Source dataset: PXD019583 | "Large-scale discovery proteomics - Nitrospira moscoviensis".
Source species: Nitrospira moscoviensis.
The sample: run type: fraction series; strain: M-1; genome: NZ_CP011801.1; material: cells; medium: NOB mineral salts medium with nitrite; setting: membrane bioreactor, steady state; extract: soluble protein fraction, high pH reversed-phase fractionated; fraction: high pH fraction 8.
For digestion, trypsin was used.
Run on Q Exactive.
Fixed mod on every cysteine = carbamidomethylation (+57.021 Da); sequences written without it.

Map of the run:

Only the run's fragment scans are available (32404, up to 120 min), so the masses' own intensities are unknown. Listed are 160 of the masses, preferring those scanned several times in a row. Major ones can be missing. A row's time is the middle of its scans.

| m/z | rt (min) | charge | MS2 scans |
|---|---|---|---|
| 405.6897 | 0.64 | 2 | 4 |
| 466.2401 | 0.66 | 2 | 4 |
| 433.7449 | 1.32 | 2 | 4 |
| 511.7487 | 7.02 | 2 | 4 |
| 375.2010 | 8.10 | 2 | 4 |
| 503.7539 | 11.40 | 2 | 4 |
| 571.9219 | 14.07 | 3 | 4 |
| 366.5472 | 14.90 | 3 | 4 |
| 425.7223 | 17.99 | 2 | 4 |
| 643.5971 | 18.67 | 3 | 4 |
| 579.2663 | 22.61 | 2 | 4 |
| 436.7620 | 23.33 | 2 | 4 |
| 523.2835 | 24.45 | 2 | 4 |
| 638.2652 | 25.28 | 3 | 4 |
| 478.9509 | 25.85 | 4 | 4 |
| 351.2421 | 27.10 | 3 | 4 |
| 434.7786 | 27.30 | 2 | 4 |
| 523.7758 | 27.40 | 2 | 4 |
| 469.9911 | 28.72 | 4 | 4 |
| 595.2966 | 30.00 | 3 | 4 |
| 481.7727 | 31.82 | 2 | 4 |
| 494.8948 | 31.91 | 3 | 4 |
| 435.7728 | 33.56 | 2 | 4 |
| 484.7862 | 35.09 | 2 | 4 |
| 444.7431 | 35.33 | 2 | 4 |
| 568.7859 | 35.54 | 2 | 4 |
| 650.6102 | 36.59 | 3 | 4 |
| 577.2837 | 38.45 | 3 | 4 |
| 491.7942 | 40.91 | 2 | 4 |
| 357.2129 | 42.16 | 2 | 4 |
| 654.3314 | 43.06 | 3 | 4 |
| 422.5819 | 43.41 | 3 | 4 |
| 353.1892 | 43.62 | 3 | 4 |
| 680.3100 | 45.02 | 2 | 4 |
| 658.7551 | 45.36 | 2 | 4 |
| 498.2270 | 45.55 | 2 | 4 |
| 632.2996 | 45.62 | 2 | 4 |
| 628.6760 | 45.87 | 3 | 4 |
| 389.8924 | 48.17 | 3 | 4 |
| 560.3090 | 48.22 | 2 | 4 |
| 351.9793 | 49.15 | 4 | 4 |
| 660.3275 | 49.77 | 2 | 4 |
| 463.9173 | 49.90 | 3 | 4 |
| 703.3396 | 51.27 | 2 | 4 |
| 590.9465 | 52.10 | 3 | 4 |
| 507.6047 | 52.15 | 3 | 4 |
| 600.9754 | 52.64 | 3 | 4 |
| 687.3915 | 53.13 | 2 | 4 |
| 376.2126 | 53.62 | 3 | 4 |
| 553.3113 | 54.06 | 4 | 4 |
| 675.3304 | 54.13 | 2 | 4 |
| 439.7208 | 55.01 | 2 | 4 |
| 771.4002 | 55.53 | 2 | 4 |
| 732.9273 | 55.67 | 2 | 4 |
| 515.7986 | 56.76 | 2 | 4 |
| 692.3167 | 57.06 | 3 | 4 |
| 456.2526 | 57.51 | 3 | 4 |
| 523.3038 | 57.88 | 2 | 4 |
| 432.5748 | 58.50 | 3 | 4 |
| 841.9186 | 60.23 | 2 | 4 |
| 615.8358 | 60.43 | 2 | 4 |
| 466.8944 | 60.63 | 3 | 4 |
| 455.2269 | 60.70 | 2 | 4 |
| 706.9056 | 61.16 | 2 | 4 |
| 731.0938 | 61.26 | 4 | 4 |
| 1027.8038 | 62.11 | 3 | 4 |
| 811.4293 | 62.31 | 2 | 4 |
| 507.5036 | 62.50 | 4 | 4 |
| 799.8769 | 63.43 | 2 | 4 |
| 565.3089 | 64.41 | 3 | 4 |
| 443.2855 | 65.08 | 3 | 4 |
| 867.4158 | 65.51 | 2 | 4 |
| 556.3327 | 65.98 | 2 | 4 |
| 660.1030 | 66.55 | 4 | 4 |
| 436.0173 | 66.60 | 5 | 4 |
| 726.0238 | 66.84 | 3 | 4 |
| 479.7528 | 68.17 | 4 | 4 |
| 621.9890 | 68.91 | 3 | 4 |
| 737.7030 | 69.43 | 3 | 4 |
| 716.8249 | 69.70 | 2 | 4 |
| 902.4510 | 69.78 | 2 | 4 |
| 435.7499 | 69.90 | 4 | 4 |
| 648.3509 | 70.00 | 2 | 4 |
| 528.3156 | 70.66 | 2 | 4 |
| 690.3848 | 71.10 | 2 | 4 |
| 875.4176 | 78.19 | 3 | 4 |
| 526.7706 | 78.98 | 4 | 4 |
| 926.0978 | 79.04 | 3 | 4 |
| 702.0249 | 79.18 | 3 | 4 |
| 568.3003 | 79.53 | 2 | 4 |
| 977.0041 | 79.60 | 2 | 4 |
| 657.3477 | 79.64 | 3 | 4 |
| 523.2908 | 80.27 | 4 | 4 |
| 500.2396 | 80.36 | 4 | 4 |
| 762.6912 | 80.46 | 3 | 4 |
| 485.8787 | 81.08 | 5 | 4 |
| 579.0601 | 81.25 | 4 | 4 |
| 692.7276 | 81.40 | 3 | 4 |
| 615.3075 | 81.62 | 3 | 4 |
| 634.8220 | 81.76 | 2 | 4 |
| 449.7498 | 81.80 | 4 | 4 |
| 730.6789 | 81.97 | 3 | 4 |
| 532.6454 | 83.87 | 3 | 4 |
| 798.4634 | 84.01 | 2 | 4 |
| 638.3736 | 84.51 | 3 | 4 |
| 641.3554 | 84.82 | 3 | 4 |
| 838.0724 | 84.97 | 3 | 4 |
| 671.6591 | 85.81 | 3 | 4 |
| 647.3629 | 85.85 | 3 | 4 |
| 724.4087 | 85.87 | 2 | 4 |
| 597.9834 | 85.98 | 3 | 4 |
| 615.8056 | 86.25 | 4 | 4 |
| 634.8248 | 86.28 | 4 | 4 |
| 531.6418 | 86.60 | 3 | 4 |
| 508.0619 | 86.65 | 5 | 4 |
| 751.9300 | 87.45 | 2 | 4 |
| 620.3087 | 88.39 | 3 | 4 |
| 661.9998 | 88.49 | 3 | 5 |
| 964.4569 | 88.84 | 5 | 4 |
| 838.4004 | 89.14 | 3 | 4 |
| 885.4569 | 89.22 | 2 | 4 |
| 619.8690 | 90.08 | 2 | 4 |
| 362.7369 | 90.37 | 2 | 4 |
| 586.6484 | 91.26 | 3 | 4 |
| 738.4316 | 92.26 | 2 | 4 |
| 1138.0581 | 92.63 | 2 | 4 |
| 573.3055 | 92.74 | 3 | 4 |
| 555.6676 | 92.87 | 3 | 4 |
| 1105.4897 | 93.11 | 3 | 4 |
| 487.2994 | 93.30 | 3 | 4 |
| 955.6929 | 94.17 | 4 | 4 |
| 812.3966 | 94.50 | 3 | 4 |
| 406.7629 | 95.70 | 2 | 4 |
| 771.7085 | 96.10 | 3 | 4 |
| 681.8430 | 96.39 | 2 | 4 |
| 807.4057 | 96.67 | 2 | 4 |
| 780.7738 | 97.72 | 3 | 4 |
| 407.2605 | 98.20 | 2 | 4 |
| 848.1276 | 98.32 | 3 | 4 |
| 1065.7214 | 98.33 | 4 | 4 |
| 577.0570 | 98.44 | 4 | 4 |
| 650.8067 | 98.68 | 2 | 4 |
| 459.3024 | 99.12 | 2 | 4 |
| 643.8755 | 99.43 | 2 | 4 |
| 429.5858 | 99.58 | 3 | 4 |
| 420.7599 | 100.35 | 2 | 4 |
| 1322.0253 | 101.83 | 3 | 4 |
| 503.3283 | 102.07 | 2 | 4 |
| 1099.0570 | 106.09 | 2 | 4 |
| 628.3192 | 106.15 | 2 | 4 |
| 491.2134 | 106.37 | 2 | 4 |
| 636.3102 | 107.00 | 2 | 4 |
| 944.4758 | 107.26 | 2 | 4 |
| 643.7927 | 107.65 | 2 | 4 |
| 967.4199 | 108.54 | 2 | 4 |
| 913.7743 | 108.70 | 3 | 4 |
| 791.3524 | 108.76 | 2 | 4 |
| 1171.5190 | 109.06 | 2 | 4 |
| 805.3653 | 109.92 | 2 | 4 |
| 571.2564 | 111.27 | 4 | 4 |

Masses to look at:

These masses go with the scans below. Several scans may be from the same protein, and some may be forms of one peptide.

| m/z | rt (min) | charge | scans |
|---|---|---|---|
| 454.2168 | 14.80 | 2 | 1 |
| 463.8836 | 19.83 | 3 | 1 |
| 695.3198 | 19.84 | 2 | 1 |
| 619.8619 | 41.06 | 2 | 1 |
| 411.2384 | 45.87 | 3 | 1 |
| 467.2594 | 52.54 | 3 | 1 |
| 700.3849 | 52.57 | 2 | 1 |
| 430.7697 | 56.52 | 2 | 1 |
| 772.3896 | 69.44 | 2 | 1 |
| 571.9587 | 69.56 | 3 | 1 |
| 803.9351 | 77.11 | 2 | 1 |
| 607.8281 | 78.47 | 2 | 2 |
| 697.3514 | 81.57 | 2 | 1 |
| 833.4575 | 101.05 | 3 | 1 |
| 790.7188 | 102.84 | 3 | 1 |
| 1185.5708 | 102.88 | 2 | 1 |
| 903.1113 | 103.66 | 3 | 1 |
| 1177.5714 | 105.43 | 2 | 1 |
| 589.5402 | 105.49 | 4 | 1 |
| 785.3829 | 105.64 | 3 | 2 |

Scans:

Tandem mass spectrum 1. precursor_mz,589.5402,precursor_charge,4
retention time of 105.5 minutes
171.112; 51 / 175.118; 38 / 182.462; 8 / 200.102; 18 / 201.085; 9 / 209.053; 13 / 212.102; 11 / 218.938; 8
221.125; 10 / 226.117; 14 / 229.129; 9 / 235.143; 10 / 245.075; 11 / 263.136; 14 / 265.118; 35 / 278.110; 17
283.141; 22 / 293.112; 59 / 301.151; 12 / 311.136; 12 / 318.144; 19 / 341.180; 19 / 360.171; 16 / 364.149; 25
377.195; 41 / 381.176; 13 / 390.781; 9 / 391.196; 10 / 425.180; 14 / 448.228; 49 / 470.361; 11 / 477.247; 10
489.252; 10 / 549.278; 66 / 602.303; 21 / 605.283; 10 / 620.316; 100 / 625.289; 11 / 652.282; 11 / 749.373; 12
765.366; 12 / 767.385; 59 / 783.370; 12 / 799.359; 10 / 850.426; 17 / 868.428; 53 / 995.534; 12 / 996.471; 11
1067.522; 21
Best candidate: AVTSFYNLVYEAQTFATAMAR at M+1 (confidence 0.99)
Protein: Uncharacterized protein (NITMOv2_0252, A0A0K2G6U1)
Ion assignments: 175.12 is y1, 377.20 is y3, 448.23 is y4, 549.28 is y5, 620.32 is y6, 767.39 is y7, 868.43 is y8, 1067.52 is y10, 171.11 is b2, 783.37 is b7, 229.13 is y2-NH3, 360.17 is y3-NH3, 602.30 is y6-H2O, 749.37 is y7-H2O, 850.43 is y8-H2O, 341.18 is b4-H2O, 765.37 is b7-H2O, 200.10 is AQ internal, 201.09 is EA internal, 235.14 is VY-CO internal, 263.14 is VY internal, 265.12 is YE-CO internal, 278.11 is YN internal, 283.14 is FY-CO internal, 293.11 is YE internal, 301.15 is AQT internal, 311.14 is FY internal, 364.15 is YEA internal, 391.20 is YNL internal, 425.18 is FYN internal

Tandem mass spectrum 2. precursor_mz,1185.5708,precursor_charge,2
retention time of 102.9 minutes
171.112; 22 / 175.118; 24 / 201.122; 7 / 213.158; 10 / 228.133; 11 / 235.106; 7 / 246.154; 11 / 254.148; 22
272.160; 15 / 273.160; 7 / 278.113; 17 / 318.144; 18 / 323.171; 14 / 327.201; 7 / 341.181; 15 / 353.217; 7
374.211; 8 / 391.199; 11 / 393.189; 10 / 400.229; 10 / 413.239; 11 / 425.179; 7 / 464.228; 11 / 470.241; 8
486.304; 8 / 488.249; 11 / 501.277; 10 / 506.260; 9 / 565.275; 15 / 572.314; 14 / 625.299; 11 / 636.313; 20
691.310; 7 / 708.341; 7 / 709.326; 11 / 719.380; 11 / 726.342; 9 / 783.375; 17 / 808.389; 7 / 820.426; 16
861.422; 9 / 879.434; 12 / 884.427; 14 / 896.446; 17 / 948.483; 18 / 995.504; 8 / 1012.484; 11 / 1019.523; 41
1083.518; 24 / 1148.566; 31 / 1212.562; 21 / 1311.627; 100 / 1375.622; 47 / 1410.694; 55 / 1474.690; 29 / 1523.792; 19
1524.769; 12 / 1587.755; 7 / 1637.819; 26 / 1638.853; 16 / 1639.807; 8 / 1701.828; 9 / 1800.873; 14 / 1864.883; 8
Best candidate: AVTSFYNLVYEAQTFATAM(ox)AR (confidence 0.99)
Protein: Uncharacterized protein (NITMOv2_0252, A0A0K2G6U1)
Ion assignments: 175.12 is y1, 246.15 is y2, 393.19 is y3, 464.23 is y4, 565.28 is y5, 636.31 is y6, 884.43 is y8, 1012.48 is y9, 1083.52 is y10, 1212.56 is y11, 1375.62 is y12, 1474.69 is y13, 1701.83 is y15, 1864.88 is y16, 171.11 is b2, 272.16 is b3, 506.26 is b5, 783.38 is b7, 896.45 is b8, 995.50 is b9, 1587.76 is b14, 400.23 is y4-CH4SO, 501.28 is y5-CH4SO, 572.31 is y6-CH4SO, 719.38 is y7-CH4SO, 820.43 is y8-CH4SO, 948.48 is y9-CH4SO, 1019.52 is y10-CH4SO, 1148.57 is y11-CH4SO, 1311.63 is y12-CH4SO, 1410.69 is y13-CH4SO, 1637.82 is y15-CH4SO, 1800.87 is y16-CH4SO, 254.15 is b3-H2O, 341.18 is b4-H2O, 488.25 is b5-H2O, 327.20 is NLV internal, 391.20 is YNL internal, 425.18 is FYN internal

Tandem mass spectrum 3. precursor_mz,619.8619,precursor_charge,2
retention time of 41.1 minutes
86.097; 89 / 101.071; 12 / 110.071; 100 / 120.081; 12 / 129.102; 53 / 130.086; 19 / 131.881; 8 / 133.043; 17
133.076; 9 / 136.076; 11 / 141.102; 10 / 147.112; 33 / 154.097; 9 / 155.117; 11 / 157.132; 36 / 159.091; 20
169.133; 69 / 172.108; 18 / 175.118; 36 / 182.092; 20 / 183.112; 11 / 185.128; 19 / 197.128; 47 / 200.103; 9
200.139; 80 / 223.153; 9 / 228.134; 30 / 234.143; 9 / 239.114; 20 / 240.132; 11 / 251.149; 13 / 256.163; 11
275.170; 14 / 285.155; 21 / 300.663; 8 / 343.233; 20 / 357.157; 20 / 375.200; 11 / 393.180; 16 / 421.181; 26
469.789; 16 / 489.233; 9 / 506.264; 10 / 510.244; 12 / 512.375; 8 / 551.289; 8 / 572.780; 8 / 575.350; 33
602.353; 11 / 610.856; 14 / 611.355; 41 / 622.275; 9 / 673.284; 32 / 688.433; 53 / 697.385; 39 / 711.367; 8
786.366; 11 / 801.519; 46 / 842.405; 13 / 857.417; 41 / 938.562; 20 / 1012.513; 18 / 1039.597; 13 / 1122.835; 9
Best candidate: QATHLLSTLVR (confidence 0.99)
Protein: histidine kinase (NITMOv2_0513, A0A0K2G7X2)
Ion assignments: 175.12 is y1, 575.35 is y5, 688.43 is y6, 801.52 is y7, 938.56 is y8, 469.79 is y8^2+, 200.10 is b2, 551.29 is b5, 182.09 is b2-H2O, 421.18 is b4-NH3, 101.07 is a1, 172.11 is a2, 610.86 is parent-H2O^2+, 611.36 is parent-NH3^2+, 86.10 is immonium L/I, 110.07 is immonium H

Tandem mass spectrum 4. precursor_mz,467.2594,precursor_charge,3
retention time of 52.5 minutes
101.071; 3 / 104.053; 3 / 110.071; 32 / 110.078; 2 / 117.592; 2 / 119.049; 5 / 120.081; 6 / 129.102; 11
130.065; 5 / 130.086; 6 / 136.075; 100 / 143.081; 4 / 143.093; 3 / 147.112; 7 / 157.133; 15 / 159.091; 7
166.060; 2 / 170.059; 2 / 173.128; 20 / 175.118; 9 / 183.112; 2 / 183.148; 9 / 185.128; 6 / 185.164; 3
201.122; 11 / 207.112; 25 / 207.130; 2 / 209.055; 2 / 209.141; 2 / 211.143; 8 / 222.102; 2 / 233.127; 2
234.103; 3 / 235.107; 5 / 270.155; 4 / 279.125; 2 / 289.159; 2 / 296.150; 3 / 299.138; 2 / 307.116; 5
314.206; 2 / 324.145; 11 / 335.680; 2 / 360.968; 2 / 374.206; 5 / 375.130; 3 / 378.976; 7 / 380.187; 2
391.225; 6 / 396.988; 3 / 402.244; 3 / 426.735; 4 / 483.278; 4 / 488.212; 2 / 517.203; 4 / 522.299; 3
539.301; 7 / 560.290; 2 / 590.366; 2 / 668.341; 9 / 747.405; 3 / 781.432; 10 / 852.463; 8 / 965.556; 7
Best candidate: AYTVLAIEHLNR (confidence 0.99)
Protein: histidine kinase (NITMOv2_0513, A0A0K2G7X2)
Ion assignments: 175.12 is y1, 289.16 is y2, 402.24 is y3, 539.30 is y4, 270.16 is y4^2+, 668.34 is y5, 781.43 is y6, 852.46 is y7, 426.74 is y7^2+, 965.56 is y8, 483.28 is y8^2+, 235.11 is b2, 207.11 is a2, 157.13 is LA-CO internal, 173.13 is TV-CO internal, 183.11 is TV-H2O internal, 185.13 is LA internal, 201.12 is TV internal, 314.21 is TVL internal, 110.07 is immonium H, 136.08 is immonium Y

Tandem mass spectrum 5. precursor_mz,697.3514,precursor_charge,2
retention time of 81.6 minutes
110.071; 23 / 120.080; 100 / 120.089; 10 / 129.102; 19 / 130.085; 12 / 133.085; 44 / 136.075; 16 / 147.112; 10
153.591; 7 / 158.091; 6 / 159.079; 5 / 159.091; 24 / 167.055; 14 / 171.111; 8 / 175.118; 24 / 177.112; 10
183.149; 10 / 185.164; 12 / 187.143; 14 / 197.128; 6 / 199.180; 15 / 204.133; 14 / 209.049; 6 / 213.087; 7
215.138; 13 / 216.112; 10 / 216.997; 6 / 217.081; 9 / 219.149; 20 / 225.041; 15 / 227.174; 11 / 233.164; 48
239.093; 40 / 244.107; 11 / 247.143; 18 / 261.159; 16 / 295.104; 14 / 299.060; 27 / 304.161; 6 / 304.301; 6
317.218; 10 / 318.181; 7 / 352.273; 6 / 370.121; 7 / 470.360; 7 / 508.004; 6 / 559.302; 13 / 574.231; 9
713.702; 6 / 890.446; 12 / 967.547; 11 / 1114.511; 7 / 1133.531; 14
Best candidate: LFGWSEEEVLGK (confidence 0.99)
Protein: histidine kinase (NITMOv2_0513, A0A0K2G7X2)
Ion assignments: 147.11 is y1, 204.13 is y2, 317.22 is y3, 890.45 is y8, 261.16 is b2, 318.18 is b3, 129.10 is y1-H2O, 130.09 is y1-NH3, 233.16 is a2, 120.08 is immonium F, 159.09 is immonium W

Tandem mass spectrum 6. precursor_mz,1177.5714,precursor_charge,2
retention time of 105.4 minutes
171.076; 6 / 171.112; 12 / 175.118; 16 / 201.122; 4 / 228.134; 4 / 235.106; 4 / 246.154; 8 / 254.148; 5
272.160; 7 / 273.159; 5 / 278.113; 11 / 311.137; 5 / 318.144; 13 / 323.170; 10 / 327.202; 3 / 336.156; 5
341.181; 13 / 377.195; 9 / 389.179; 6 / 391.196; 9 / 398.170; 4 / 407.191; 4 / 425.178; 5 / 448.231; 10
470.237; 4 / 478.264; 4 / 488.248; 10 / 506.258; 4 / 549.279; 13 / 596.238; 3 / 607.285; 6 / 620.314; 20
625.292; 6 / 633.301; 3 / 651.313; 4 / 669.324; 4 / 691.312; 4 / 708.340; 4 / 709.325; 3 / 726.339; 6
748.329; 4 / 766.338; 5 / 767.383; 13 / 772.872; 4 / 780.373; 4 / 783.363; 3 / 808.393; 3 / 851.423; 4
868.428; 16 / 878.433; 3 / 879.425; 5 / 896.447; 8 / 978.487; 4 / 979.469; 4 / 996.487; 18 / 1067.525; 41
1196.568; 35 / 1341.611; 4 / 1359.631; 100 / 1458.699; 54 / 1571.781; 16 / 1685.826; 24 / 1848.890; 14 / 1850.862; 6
Compared with scan 2, this peptide measures about 16.00 Da lighter. Shared peaks include that scan's b2, b3, b5, b7, b8, y1 and y2. Shifted by that mass: scan 2's y3 to 377.20, y4 to 448.23, y5 to 549.28, y6 to 620.31, y8 to 868.43.
Best candidate: AVTSFYNLVYEAQTFATAMAR (confidence 0.99)
Protein: Uncharacterized protein (NITMOv2_0252, A0A0K2G6U1)
Ion assignments: 175.12 is y1, 246.15 is y2, 377.20 is y3, 448.23 is y4, 549.28 is y5, 620.31 is y6, 767.38 is y7, 868.43 is y8, 996.49 is y9, 1067.53 is y10, 1196.57 is y11, 1359.63 is y12, 1458.70 is y13, 1571.78 is y14, 1685.83 is y15, 1848.89 is y16, 171.11 is b2, 272.16 is b3, 506.26 is b5, 669.32 is b6, 783.36 is b7, 896.45 is b8, 979.47 is y9-NH3, 254.15 is b3-H2O, 341.18 is b4-H2O, 488.25 is b5-H2O, 651.31 is b6-H2O, 766.34 is b7-NH3, 878.43 is b8-H2O, 879.43 is b8-NH3, 978.49 is b9-NH3, 478.26 is a5, 201.12 is VT internal, 228.13 is NL internal, 235.11 is SF internal, 278.11 is YN internal, 311.14 is FY internal, 318.14 is TSF-H2O internal, 327.20 is NLV internal, 336.16 is TSF internal, 391.20 is YNL internal, 398.17 is SFY internal, 425.18 is FYN internal

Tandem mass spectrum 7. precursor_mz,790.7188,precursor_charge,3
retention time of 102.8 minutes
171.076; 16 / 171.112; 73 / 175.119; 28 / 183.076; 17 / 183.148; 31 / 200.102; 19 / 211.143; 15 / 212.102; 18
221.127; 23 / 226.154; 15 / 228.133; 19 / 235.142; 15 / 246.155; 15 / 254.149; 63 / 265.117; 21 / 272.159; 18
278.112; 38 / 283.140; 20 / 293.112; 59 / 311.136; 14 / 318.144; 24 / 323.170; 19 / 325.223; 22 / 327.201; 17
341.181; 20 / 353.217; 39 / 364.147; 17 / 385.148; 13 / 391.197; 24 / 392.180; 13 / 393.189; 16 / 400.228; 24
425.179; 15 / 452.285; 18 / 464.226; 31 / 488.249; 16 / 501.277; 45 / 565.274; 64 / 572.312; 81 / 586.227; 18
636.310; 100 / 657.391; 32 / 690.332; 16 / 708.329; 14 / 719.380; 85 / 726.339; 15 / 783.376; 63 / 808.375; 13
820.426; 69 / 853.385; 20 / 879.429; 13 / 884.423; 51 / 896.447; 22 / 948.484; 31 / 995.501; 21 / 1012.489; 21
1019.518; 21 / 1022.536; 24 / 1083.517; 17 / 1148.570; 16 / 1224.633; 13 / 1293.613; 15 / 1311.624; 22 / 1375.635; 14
Same neutral mass as scan 2, in a different charge state and at about the same time. The peaks in common include that scan's y3, y4, y5, y6, y8, y9, y10 and y12.
Best candidate: AVTSFYNLVYEAQTFATAM(ox)AR (confidence 0.99)
Protein: Uncharacterized protein (NITMOv2_0252, A0A0K2G6U1)
Ion assignments: 175.12 is y1, 246.16 is y2, 393.19 is y3, 464.23 is y4, 565.27 is y5, 283.14 is y5^2+, 636.31 is y6, 884.42 is y8, 1012.49 is y9, 1083.52 is y10, 1375.64 is y12, 171.11 is b2, 272.16 is b3, 896.45 is b8, 400.23 is y4-CH4SO, 501.28 is y5-CH4SO, 572.31 is y6-CH4SO, 719.38 is y7-CH4SO, 820.43 is y8-CH4SO, 948.48 is y9-CH4SO, 1019.52 is y10-CH4SO, 1148.57 is y11-CH4SO, 1311.62 is y12-CH4SO, 254.15 is b3-H2O, 341.18 is b4-H2O, 488.25 is b5-H2O, 879.43 is b8-NH3, 327.20 is NLV internal, 364.15 is YEA internal, 391.20 is YNL internal, 392.18 is VYE internal, 425.18 is FYN internal
Apparently also in the isolation window: GPIPMDGANPIWESVPGVVVPLSGQLITTPMHPNISVK (5+), giving 657.39 is y6, 853.39 is b9, 1022.54 is y9, 1224.63 is y11

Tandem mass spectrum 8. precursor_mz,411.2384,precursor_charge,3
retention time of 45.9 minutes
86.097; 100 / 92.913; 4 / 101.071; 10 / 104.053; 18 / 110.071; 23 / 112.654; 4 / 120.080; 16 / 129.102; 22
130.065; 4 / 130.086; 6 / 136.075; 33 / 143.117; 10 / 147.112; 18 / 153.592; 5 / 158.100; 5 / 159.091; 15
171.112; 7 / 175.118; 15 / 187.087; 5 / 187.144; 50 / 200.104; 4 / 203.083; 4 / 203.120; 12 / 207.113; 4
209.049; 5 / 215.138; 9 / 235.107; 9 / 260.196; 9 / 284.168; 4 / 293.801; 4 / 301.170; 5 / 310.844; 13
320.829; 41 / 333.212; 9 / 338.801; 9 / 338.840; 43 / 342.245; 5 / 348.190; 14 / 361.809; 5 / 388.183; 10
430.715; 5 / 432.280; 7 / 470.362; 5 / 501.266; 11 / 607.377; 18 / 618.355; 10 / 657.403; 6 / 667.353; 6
Best candidate: KSGDIIWVSVK (confidence 0.99)
Protein: histidine kinase (NITMOv2_0513, A0A0K2G7X2)
Ion assignments: 147.11 is y1, 333.21 is y3, 432.28 is y4, 618.36 is y5, 388.18 is b4, 501.27 is b5, 129.10 is y1-H2O, 130.09 is y1-NH3, 301.17 is y5-NH3^2+, 86.10 is immonium L/I, 159.09 is immonium W

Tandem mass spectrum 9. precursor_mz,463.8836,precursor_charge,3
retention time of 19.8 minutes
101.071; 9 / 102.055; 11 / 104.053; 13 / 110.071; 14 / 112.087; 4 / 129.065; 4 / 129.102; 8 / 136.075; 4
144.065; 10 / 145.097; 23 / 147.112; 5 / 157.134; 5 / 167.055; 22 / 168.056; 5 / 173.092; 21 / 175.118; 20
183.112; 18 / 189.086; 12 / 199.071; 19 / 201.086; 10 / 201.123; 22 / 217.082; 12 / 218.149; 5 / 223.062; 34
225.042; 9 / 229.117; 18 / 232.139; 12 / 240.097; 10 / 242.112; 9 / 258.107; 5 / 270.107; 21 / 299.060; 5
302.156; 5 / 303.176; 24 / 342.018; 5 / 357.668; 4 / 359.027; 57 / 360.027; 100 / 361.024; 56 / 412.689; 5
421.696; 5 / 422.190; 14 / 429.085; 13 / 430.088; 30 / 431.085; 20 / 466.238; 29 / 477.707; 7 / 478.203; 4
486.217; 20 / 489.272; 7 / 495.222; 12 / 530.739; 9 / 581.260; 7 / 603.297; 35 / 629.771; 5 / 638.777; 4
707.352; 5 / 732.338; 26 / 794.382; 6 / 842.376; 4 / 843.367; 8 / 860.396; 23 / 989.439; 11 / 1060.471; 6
Best candidate: IDTAEQEHYAGR (confidence 0.99)
Protein: Uncharacterized protein (NITMOv2_0252, A0A0K2G6U1)
Ion assignments: 175.12 is y1, 232.14 is y2, 303.18 is y3, 466.24 is y4, 603.30 is y5, 302.16 is y5^2+, 732.34 is y6, 860.40 is y7, 989.44 is y8, 495.22 is y8^2+, 1060.47 is y9, 530.74 is y9^2+, 581.26 is y10^2+, 638.78 is y11^2+, 229.12 is b2, 357.67 is y6-H2O^2+, 842.38 is y7-H2O, 843.37 is y7-NH3, 421.70 is y7-H2O^2+, 422.19 is y7-NH3^2+, 486.22 is y8-H2O^2+, 629.77 is y11-H2O^2+, 201.12 is a2, 101.07 is immonium Q, 102.06 is immonium E, 110.07 is immonium H, 112.09 is immonium R-NH3, 136.08 is immonium Y

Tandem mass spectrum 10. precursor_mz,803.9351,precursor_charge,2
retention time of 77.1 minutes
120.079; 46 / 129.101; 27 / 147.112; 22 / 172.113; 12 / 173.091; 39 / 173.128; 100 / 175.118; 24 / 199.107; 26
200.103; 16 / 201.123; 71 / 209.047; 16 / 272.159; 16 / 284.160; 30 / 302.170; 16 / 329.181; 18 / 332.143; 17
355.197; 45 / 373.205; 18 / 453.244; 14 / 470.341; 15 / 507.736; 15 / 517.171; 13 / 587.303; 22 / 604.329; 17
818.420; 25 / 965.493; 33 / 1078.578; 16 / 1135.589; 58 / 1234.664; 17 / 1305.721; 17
Best candidate: TVTAVGLFVDQSELK (confidence 0.99)
Protein: histidine kinase (NITMOv2_0513, A0A0K2G7X2)
Ion assignments: 147.11 is y1, 604.33 is y5, 818.42 is y7, 965.49 is y8, 1078.58 is y9, 1135.59 is y10, 1234.66 is y11, 1305.72 is y12, 201.12 is b2, 302.17 is b3, 373.21 is b4, 129.10 is y1-H2O, 587.30 is y5-NH3, 284.16 is b3-H2O, 355.20 is b4-H2O, 173.13 is a2, 173.09 is TA internal, 272.16 is VTA internal, 329.18 is TAVG internal, 120.08 is immonium F

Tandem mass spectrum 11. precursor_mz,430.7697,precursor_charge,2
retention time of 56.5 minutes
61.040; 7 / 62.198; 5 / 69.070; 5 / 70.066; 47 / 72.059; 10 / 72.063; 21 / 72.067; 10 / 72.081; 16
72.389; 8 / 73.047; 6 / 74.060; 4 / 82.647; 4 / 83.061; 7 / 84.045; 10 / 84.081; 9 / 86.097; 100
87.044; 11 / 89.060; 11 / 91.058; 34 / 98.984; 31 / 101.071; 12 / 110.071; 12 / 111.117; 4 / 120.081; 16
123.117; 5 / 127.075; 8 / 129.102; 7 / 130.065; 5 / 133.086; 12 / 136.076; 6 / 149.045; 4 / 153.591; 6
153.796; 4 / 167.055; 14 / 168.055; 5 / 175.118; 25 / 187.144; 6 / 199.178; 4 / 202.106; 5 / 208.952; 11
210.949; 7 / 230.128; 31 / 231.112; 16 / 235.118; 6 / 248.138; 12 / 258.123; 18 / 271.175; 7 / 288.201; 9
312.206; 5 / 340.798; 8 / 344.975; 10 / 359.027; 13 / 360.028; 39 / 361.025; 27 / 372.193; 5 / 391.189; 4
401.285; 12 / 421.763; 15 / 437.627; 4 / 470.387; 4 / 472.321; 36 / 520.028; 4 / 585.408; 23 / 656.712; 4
Best candidate: QFIALLR (confidence 0.99)
Protein: histidine kinase (NITMOv2_0513, A0A0K2G7X2)
Ion assignments: 175.12 is y1, 288.20 is y2, 401.29 is y3, 472.32 is y4, 585.41 is y5, 271.18 is y2-NH3, 258.12 is b2-H2O, 372.19 is b3-NH3, 101.07 is a1, 248.14 is a2, 421.76 is parent-H2O^2+, 84.05 is immonium Q-NH3, 86.10 is immonium L/I, 120.08 is immonium F

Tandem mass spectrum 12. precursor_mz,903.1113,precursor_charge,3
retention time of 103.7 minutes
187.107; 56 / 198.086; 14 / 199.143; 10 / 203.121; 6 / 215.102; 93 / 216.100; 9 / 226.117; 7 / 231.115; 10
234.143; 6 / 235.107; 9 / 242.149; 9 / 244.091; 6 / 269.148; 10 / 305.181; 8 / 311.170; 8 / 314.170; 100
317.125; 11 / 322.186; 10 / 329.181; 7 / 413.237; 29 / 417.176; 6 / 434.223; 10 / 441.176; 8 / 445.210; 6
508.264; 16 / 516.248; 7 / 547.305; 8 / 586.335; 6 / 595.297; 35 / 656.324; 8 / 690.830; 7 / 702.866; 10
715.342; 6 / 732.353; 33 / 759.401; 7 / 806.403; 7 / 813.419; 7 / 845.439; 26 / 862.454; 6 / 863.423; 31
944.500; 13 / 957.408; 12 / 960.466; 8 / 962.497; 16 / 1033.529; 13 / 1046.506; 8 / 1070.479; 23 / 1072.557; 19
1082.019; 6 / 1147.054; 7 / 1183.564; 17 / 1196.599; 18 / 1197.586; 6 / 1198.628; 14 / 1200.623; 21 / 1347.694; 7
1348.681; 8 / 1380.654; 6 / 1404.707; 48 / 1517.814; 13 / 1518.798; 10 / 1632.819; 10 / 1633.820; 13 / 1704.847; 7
Best candidate: FSQDLHDNILQSLYAVGMQLEASK (confidence 0.99)
Protein: histidine kinase (NITMOv2_0513, A0A0K2G7X2)
Ion assignments: 234.14 is y2, 305.18 is y3, 434.22 is y4, 547.31 is y5, 806.40 is y7, 863.42 is y8, 962.50 is y9, 1033.53 is y10, 1196.60 is y11, 235.11 is b2, 957.41 is b8, 1070.48 is b9, 1183.56 is b10, 656.32 is b11^2+, 329.18 is y6-H2O^2+, 508.26 is y10-H2O^2+, 1380.65 is b12-H2O, 690.83 is b12-H2O^2+, 317.13 is GMQ internal
Apparently also in the isolation window: DVVVMAGDGGTADIGFQQVLHSWFR (3+), giving 215.10 is b2, 314.17 is b3, 322.19 is y2, 413.24 is b4, 595.30 is y4, 732.35 is y5, 845.44 is y6, 944.50 is y7, 1072.56 is y8, 1200.62 is y9, 1347.69 is y10, 1404.71 is y11, 1632.82 is y13

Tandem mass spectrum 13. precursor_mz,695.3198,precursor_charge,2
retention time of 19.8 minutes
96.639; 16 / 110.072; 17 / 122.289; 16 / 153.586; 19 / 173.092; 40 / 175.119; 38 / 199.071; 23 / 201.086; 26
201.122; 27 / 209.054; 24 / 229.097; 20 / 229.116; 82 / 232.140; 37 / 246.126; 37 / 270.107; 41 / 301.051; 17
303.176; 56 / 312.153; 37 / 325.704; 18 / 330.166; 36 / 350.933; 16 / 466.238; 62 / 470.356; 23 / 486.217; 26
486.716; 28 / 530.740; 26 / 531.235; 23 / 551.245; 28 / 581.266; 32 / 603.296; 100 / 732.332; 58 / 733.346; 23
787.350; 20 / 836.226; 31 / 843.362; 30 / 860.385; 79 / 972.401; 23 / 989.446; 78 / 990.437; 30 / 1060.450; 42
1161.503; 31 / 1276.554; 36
The same neutral mass as scan 9, at another charge and at about the same time. Recurring here: that scan's y3, y4, y5, y6, y7, y8, y9^2+ and y10^2+.
Best candidate: IDTAEQEHYAGR (confidence 0.99)
Protein: Uncharacterized protein (NITMOv2_0252, A0A0K2G6U1)
Ion assignments: 175.12 is y1, 232.14 is y2, 303.18 is y3, 466.24 is y4, 603.30 is y5, 732.33 is y6, 860.39 is y7, 989.45 is y8, 530.74 is y9^2+, 581.27 is y10^2+, 1276.55 is y11, 229.12 is b2, 330.17 is b3, 787.35 is b7, 843.36 is y7-NH3, 972.40 is y8-NH3, 486.22 is y8-H2O^2+, 486.72 is y8-NH3^2+, 312.15 is b3-H2O, 201.12 is a2, 173.09 is TA internal, 201.09 is AE internal, 110.07 is immonium H

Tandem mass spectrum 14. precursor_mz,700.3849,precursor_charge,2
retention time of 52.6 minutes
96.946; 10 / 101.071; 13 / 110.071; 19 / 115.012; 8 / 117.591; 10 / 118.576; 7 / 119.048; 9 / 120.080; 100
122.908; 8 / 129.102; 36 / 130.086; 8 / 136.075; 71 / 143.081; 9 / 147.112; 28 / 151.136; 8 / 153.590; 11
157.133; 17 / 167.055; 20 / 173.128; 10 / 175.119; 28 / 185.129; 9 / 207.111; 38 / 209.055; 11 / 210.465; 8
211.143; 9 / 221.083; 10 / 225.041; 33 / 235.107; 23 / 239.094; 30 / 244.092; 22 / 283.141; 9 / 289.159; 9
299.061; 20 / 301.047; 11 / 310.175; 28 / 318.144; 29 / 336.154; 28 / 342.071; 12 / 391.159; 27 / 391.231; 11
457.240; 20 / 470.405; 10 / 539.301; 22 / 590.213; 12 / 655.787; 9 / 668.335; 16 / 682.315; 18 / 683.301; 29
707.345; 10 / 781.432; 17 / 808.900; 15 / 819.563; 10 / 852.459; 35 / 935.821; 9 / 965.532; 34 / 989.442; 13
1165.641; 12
Same neutral mass as scan 4, at another charge and at about the same time. Recurring here: scan 4's b2, y1, y2, y4, y5, y6 and y7.
Best candidate: AYTVLAIEHLNR (confidence 0.99)
Protein: histidine kinase (NITMOv2_0513, A0A0K2G7X2)
Ion assignments: 175.12 is y1, 289.16 is y2, 539.30 is y4, 668.34 is y5, 781.43 is y6, 852.46 is y7, 965.53 is y8, 1165.64 is y10, 235.11 is b2, 336.15 is b3, 318.14 is b3-H2O, 207.11 is a2, 110.07 is immonium H, 136.08 is immonium Y

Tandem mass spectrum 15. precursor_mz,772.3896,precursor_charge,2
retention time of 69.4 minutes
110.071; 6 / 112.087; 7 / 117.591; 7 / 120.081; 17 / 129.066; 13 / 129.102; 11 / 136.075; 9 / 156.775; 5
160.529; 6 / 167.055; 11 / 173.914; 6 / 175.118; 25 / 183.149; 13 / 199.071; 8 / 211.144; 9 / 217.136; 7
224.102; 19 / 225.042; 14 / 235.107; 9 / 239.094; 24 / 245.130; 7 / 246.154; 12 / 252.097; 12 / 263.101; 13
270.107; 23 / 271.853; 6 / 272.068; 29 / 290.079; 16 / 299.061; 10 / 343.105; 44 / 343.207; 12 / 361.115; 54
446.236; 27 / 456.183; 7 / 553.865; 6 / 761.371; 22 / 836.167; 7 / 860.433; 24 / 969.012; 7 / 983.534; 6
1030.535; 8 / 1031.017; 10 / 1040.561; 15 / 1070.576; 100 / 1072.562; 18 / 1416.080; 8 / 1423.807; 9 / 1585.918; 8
Best candidate: ECALPIVSLDAEAR (confidence 0.99)
Protein: histidine kinase (NITMOv2_0513, A0A0K2G7X2)
Ion assignments: 175.12 is y1, 246.15 is y2, 446.24 is y4, 761.37 is y7, 860.43 is y8, 1070.58 is y10, 290.08 is b2, 361.12 is b3, 983.53 is b9, 272.07 is b2-H2O, 343.11 is b3-H2O, 456.18 is b4-H2O, 183.15 is LP-CO internal, 211.14 is LP internal, 112.09 is immonium R-NH3

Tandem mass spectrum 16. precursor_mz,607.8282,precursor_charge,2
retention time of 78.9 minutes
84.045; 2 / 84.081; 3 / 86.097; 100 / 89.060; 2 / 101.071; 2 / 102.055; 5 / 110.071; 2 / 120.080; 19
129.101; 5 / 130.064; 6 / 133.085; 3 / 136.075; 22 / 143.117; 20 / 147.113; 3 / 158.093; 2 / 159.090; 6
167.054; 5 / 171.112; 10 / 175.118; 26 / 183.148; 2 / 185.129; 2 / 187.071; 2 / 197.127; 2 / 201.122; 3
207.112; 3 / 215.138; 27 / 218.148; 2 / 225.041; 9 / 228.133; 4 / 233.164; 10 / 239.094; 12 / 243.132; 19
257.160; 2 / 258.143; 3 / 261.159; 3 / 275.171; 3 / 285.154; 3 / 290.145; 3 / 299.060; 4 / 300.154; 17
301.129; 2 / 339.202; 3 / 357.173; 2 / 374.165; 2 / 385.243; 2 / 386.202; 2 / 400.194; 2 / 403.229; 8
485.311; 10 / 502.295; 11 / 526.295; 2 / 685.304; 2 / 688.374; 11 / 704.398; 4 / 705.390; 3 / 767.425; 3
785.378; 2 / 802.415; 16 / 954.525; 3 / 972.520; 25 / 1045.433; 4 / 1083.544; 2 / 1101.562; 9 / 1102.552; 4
Best candidate: IEGLNWVLDR (confidence 0.99)
Protein: Uncharacterized protein (NITMOv2_0252, A0A0K2G6U1)
Ion assignments: 175.12 is y1, 290.15 is y2, 403.23 is y3, 502.30 is y4, 688.37 is y5, 802.42 is y6, 972.52 is y8, 1101.56 is y9, 243.13 is b2, 300.15 is b3, 158.09 is y1-NH3, 386.20 is y3-NH3, 1083.54 is y9-H2O, 215.14 is a2, 143.12 is GL-CO internal, 171.11 is GL internal, 187.07 is EG internal, 228.13 is LN internal, 285.15 is GLN internal, 301.13 is NW internal, 400.19 is NWV internal, 84.05 is immonium E-H2O, 86.10 is immonium L/I, 102.06 is immonium E, 159.09 is immonium W

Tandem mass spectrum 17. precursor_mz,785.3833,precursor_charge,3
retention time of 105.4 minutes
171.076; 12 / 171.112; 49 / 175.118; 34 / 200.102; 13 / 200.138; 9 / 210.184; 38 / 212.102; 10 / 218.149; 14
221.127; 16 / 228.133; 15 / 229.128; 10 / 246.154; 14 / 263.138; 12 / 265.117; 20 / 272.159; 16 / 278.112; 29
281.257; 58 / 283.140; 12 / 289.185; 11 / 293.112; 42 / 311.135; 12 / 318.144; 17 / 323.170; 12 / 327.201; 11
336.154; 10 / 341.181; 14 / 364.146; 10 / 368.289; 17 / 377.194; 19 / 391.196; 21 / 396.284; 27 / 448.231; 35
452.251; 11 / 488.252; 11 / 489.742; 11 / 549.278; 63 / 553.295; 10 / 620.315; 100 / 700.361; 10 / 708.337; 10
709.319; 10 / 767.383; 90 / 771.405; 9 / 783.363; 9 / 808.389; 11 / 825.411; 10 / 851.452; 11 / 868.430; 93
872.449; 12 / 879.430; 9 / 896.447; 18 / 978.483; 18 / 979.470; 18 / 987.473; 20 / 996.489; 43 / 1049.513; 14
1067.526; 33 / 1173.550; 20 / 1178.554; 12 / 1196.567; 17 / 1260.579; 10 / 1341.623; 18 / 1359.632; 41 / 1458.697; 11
Same neutral mass as scan 6, in a different charge state and at about the same time. Shared peaks include that scan's y6, y7, y8, y9, y10, y11, y12 and y13.
Best candidate: AVTSFYNLVYEAQTFATAMAR (confidence 0.99)
Protein: Uncharacterized protein (NITMOv2_0252, A0A0K2G6U1)
Ion assignments: 175.12 is y1, 246.15 is y2, 377.19 is y3, 448.23 is y4, 549.28 is y5, 620.32 is y6, 767.38 is y7, 868.43 is y8, 996.49 is y9, 1067.53 is y10, 1196.57 is y11, 1359.63 is y12, 1458.70 is y13, 171.11 is b2, 272.16 is b3, 783.36 is b7, 896.45 is b8, 229.13 is y2-NH3, 979.47 is y9-NH3, 489.74 is y9-H2O^2+, 1049.51 is y10-H2O, 1178.55 is y11-H2O, 341.18 is b4-H2O, 488.25 is b5-H2O, 978.48 is b9-NH3, 1341.62 is b12-NH3, 200.10 is AQ internal, 200.14 is NL-CO internal, 228.13 is NL internal, 263.14 is VY internal, 265.12 is YE-CO internal, 278.11 is YN internal, 283.14 is FY-CO internal, 293.11 is YE internal, 311.14 is FY internal, 318.14 is TSF-H2O internal, 327.20 is NLV internal, 336.15 is TSF internal, 364.15 is YEA internal, 391.20 is YNL internal

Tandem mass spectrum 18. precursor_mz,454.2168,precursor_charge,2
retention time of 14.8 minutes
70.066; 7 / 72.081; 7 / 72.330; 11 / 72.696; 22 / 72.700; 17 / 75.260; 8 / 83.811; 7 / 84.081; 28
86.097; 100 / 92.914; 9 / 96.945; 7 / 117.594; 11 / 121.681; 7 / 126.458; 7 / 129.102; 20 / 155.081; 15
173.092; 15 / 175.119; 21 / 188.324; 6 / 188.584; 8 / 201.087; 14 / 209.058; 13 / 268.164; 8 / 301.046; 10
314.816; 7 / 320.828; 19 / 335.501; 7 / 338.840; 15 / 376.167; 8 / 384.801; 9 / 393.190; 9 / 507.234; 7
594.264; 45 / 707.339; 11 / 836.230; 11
Best candidate: EALSNSMR (confidence 0.99)
Protein: histidine kinase (NITMOv2_0513, A0A0K2G7X2)
Ion assignments: 175.12 is y1, 393.19 is y3, 507.23 is y4, 594.26 is y5, 201.09 is b2, 376.17 is y3-NH3, 173.09 is a2, 86.10 is immonium L/I

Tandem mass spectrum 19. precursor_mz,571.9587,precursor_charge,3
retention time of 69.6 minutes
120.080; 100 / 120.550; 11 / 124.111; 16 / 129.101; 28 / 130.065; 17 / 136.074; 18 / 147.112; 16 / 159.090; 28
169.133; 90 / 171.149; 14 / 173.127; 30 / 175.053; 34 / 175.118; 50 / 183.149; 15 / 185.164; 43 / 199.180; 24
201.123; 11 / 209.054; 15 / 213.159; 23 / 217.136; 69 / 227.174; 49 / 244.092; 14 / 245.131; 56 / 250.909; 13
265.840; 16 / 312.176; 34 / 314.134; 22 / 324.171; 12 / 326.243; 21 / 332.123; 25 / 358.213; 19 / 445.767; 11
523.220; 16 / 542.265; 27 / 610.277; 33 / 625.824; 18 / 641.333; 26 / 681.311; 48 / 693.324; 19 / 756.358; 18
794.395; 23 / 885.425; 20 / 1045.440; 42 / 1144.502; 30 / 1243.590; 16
Best candidate: LMILVVCEDVTEHR (confidence 0.99)
Protein: histidine kinase (NITMOv2_0513, A0A0K2G7X2)
Ion assignments: 175.12 is y1, 312.18 is y2, 542.27 is y4, 641.33 is y5, 756.36 is y6, 1045.44 is y8, 523.22 is y8^2+, 1144.50 is y9, 245.13 is b2, 358.21 is b3, 217.14 is a2, 326.24 is ILV internal

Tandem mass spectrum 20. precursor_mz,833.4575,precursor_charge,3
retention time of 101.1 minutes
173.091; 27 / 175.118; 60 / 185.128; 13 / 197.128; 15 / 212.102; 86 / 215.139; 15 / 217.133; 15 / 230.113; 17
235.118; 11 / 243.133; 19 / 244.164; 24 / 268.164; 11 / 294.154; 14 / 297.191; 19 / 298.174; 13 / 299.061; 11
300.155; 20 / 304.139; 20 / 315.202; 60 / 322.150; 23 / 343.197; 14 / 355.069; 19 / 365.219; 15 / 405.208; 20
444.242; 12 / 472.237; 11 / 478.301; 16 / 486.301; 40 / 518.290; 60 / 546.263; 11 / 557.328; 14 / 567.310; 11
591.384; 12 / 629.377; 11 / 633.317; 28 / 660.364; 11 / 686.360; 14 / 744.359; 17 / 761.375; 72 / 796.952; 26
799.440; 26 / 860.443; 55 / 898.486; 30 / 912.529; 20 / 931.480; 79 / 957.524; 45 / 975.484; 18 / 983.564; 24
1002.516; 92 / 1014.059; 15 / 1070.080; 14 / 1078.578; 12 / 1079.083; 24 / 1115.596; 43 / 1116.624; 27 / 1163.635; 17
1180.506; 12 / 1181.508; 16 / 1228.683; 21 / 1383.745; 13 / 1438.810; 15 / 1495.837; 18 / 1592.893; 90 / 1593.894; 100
Best candidate: ATGIELPSHPGPLLLAAVQDITER (confidence 0.99)
Protein: histidine kinase (NITMOv2_0513, A0A0K2G7X2)
Ion assignments: 175.12 is y1, 405.21 is y3, 518.29 is y4, 633.32 is y5, 761.38 is y6, 860.44 is y7, 931.48 is y8, 1002.52 is y9, 1115.60 is y10, 1228.68 is y11, 1438.81 is y13, 1495.84 is y14, 1592.89 is y15, 796.95 is y15^2+, 957.52 is y18^2+, 1014.06 is y19^2+, 1078.58 is y20^2+, 1163.64 is y22^2+, 173.09 is b2, 230.11 is b3, 343.20 is b4, 472.24 is b5, 1383.75 is b14, 1070.08 is y20-NH3^2+, 212.10 is b3-H2O, 567.31 is b6-H2O, 315.20 is a4, 444.24 is a5, 185.13 is LA internal, 197.13 is IT-H2O internal, 215.14 is IT internal, 235.12 is HP internal, 243.13 is IE internal, 268.16 is GPL internal, 298.17 is LPS internal, 300.16 is GIE internal, 304.14 is PSH-H2O internal, 322.15 is PSH internal, 365.22 is PGPL internal, 478.30 is PGPLL internal, 591.38 is PGPLLL internal, 1079.08 is y20^2+ isotope, 1593.89 is y15 isotope

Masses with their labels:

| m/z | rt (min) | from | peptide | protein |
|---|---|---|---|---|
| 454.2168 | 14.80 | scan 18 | EALSNSMR | histidine kinase (A0A0K2G7X2) |
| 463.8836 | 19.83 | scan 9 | IDTAEQEHYAGR | Uncharacterized protein (A0A0K2G6U1) |
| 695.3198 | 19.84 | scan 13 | IDTAEQEHYAGR | Uncharacterized protein (A0A0K2G6U1) |
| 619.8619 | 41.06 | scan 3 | QATHLLSTLVR | histidine kinase (A0A0K2G7X2) |
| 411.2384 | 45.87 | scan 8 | KSGDIIWVSVK | histidine kinase (A0A0K2G7X2) |
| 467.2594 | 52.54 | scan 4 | AYTVLAIEHLNR | histidine kinase (A0A0K2G7X2) |
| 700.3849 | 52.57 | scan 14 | AYTVLAIEHLNR | histidine kinase (A0A0K2G7X2) |
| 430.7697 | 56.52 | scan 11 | QFIALLR | histidine kinase (A0A0K2G7X2) |
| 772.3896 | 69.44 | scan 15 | ECALPIVSLDAEAR | histidine kinase (A0A0K2G7X2) |
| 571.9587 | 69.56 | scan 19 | LMILVVCEDVTEHR | histidine kinase (A0A0K2G7X2) |
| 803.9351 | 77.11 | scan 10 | TVTAVGLFVDQSELK | histidine kinase (A0A0K2G7X2) |
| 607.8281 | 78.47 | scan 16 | IEGLNWVLDR | Uncharacterized protein (A0A0K2G6U1) |
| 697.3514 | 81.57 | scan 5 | LFGWSEEEVLGK | histidine kinase (A0A0K2G7X2) |
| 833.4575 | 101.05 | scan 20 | ATGIELPSHPGPLLLAAVQDITER | histidine kinase (A0A0K2G7X2) |
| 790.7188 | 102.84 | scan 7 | AVTSFYNLVYEAQTFATAM(ox)AR | Uncharacterized protein (A0A0K2G6U1) |
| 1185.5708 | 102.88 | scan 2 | AVTSFYNLVYEAQTFATAM(ox)AR | Uncharacterized protein (A0A0K2G6U1) |
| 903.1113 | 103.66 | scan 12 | FSQDLHDNILQSLYAVGMQLEASK | histidine kinase (A0A0K2G7X2) |
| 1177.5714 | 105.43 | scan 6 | AVTSFYNLVYEAQTFATAMAR | Uncharacterized protein (A0A0K2G6U1) |
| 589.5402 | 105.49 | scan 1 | AVTSFYNLVYEAQTFATAMAR at M+1 | Uncharacterized protein (A0A0K2G6U1) |
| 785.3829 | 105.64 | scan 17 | AVTSFYNLVYEAQTFATAMAR | Uncharacterized protein (A0A0K2G6U1) |

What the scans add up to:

- Scans 1, 2, 6, 7, 9, 13, 16 and 17: 3 peptides of Uncharacterized protein (NITMOv2_0252, A0A0K2G6U1). These scans cover residues 8-50 of its 122 residues.
- Scans 3, 4, 5, 8, 10, 11, 12, 14, 15, 18, 19 and 20: 11 peptides of histidine kinase (NITMOv2_0513, A0A0K2G7X2). These scans cover residues 307-345, 356-367, 424-438, 649-683, 693-716, 728-739, 746-752 and 806-813 of its 889 residues.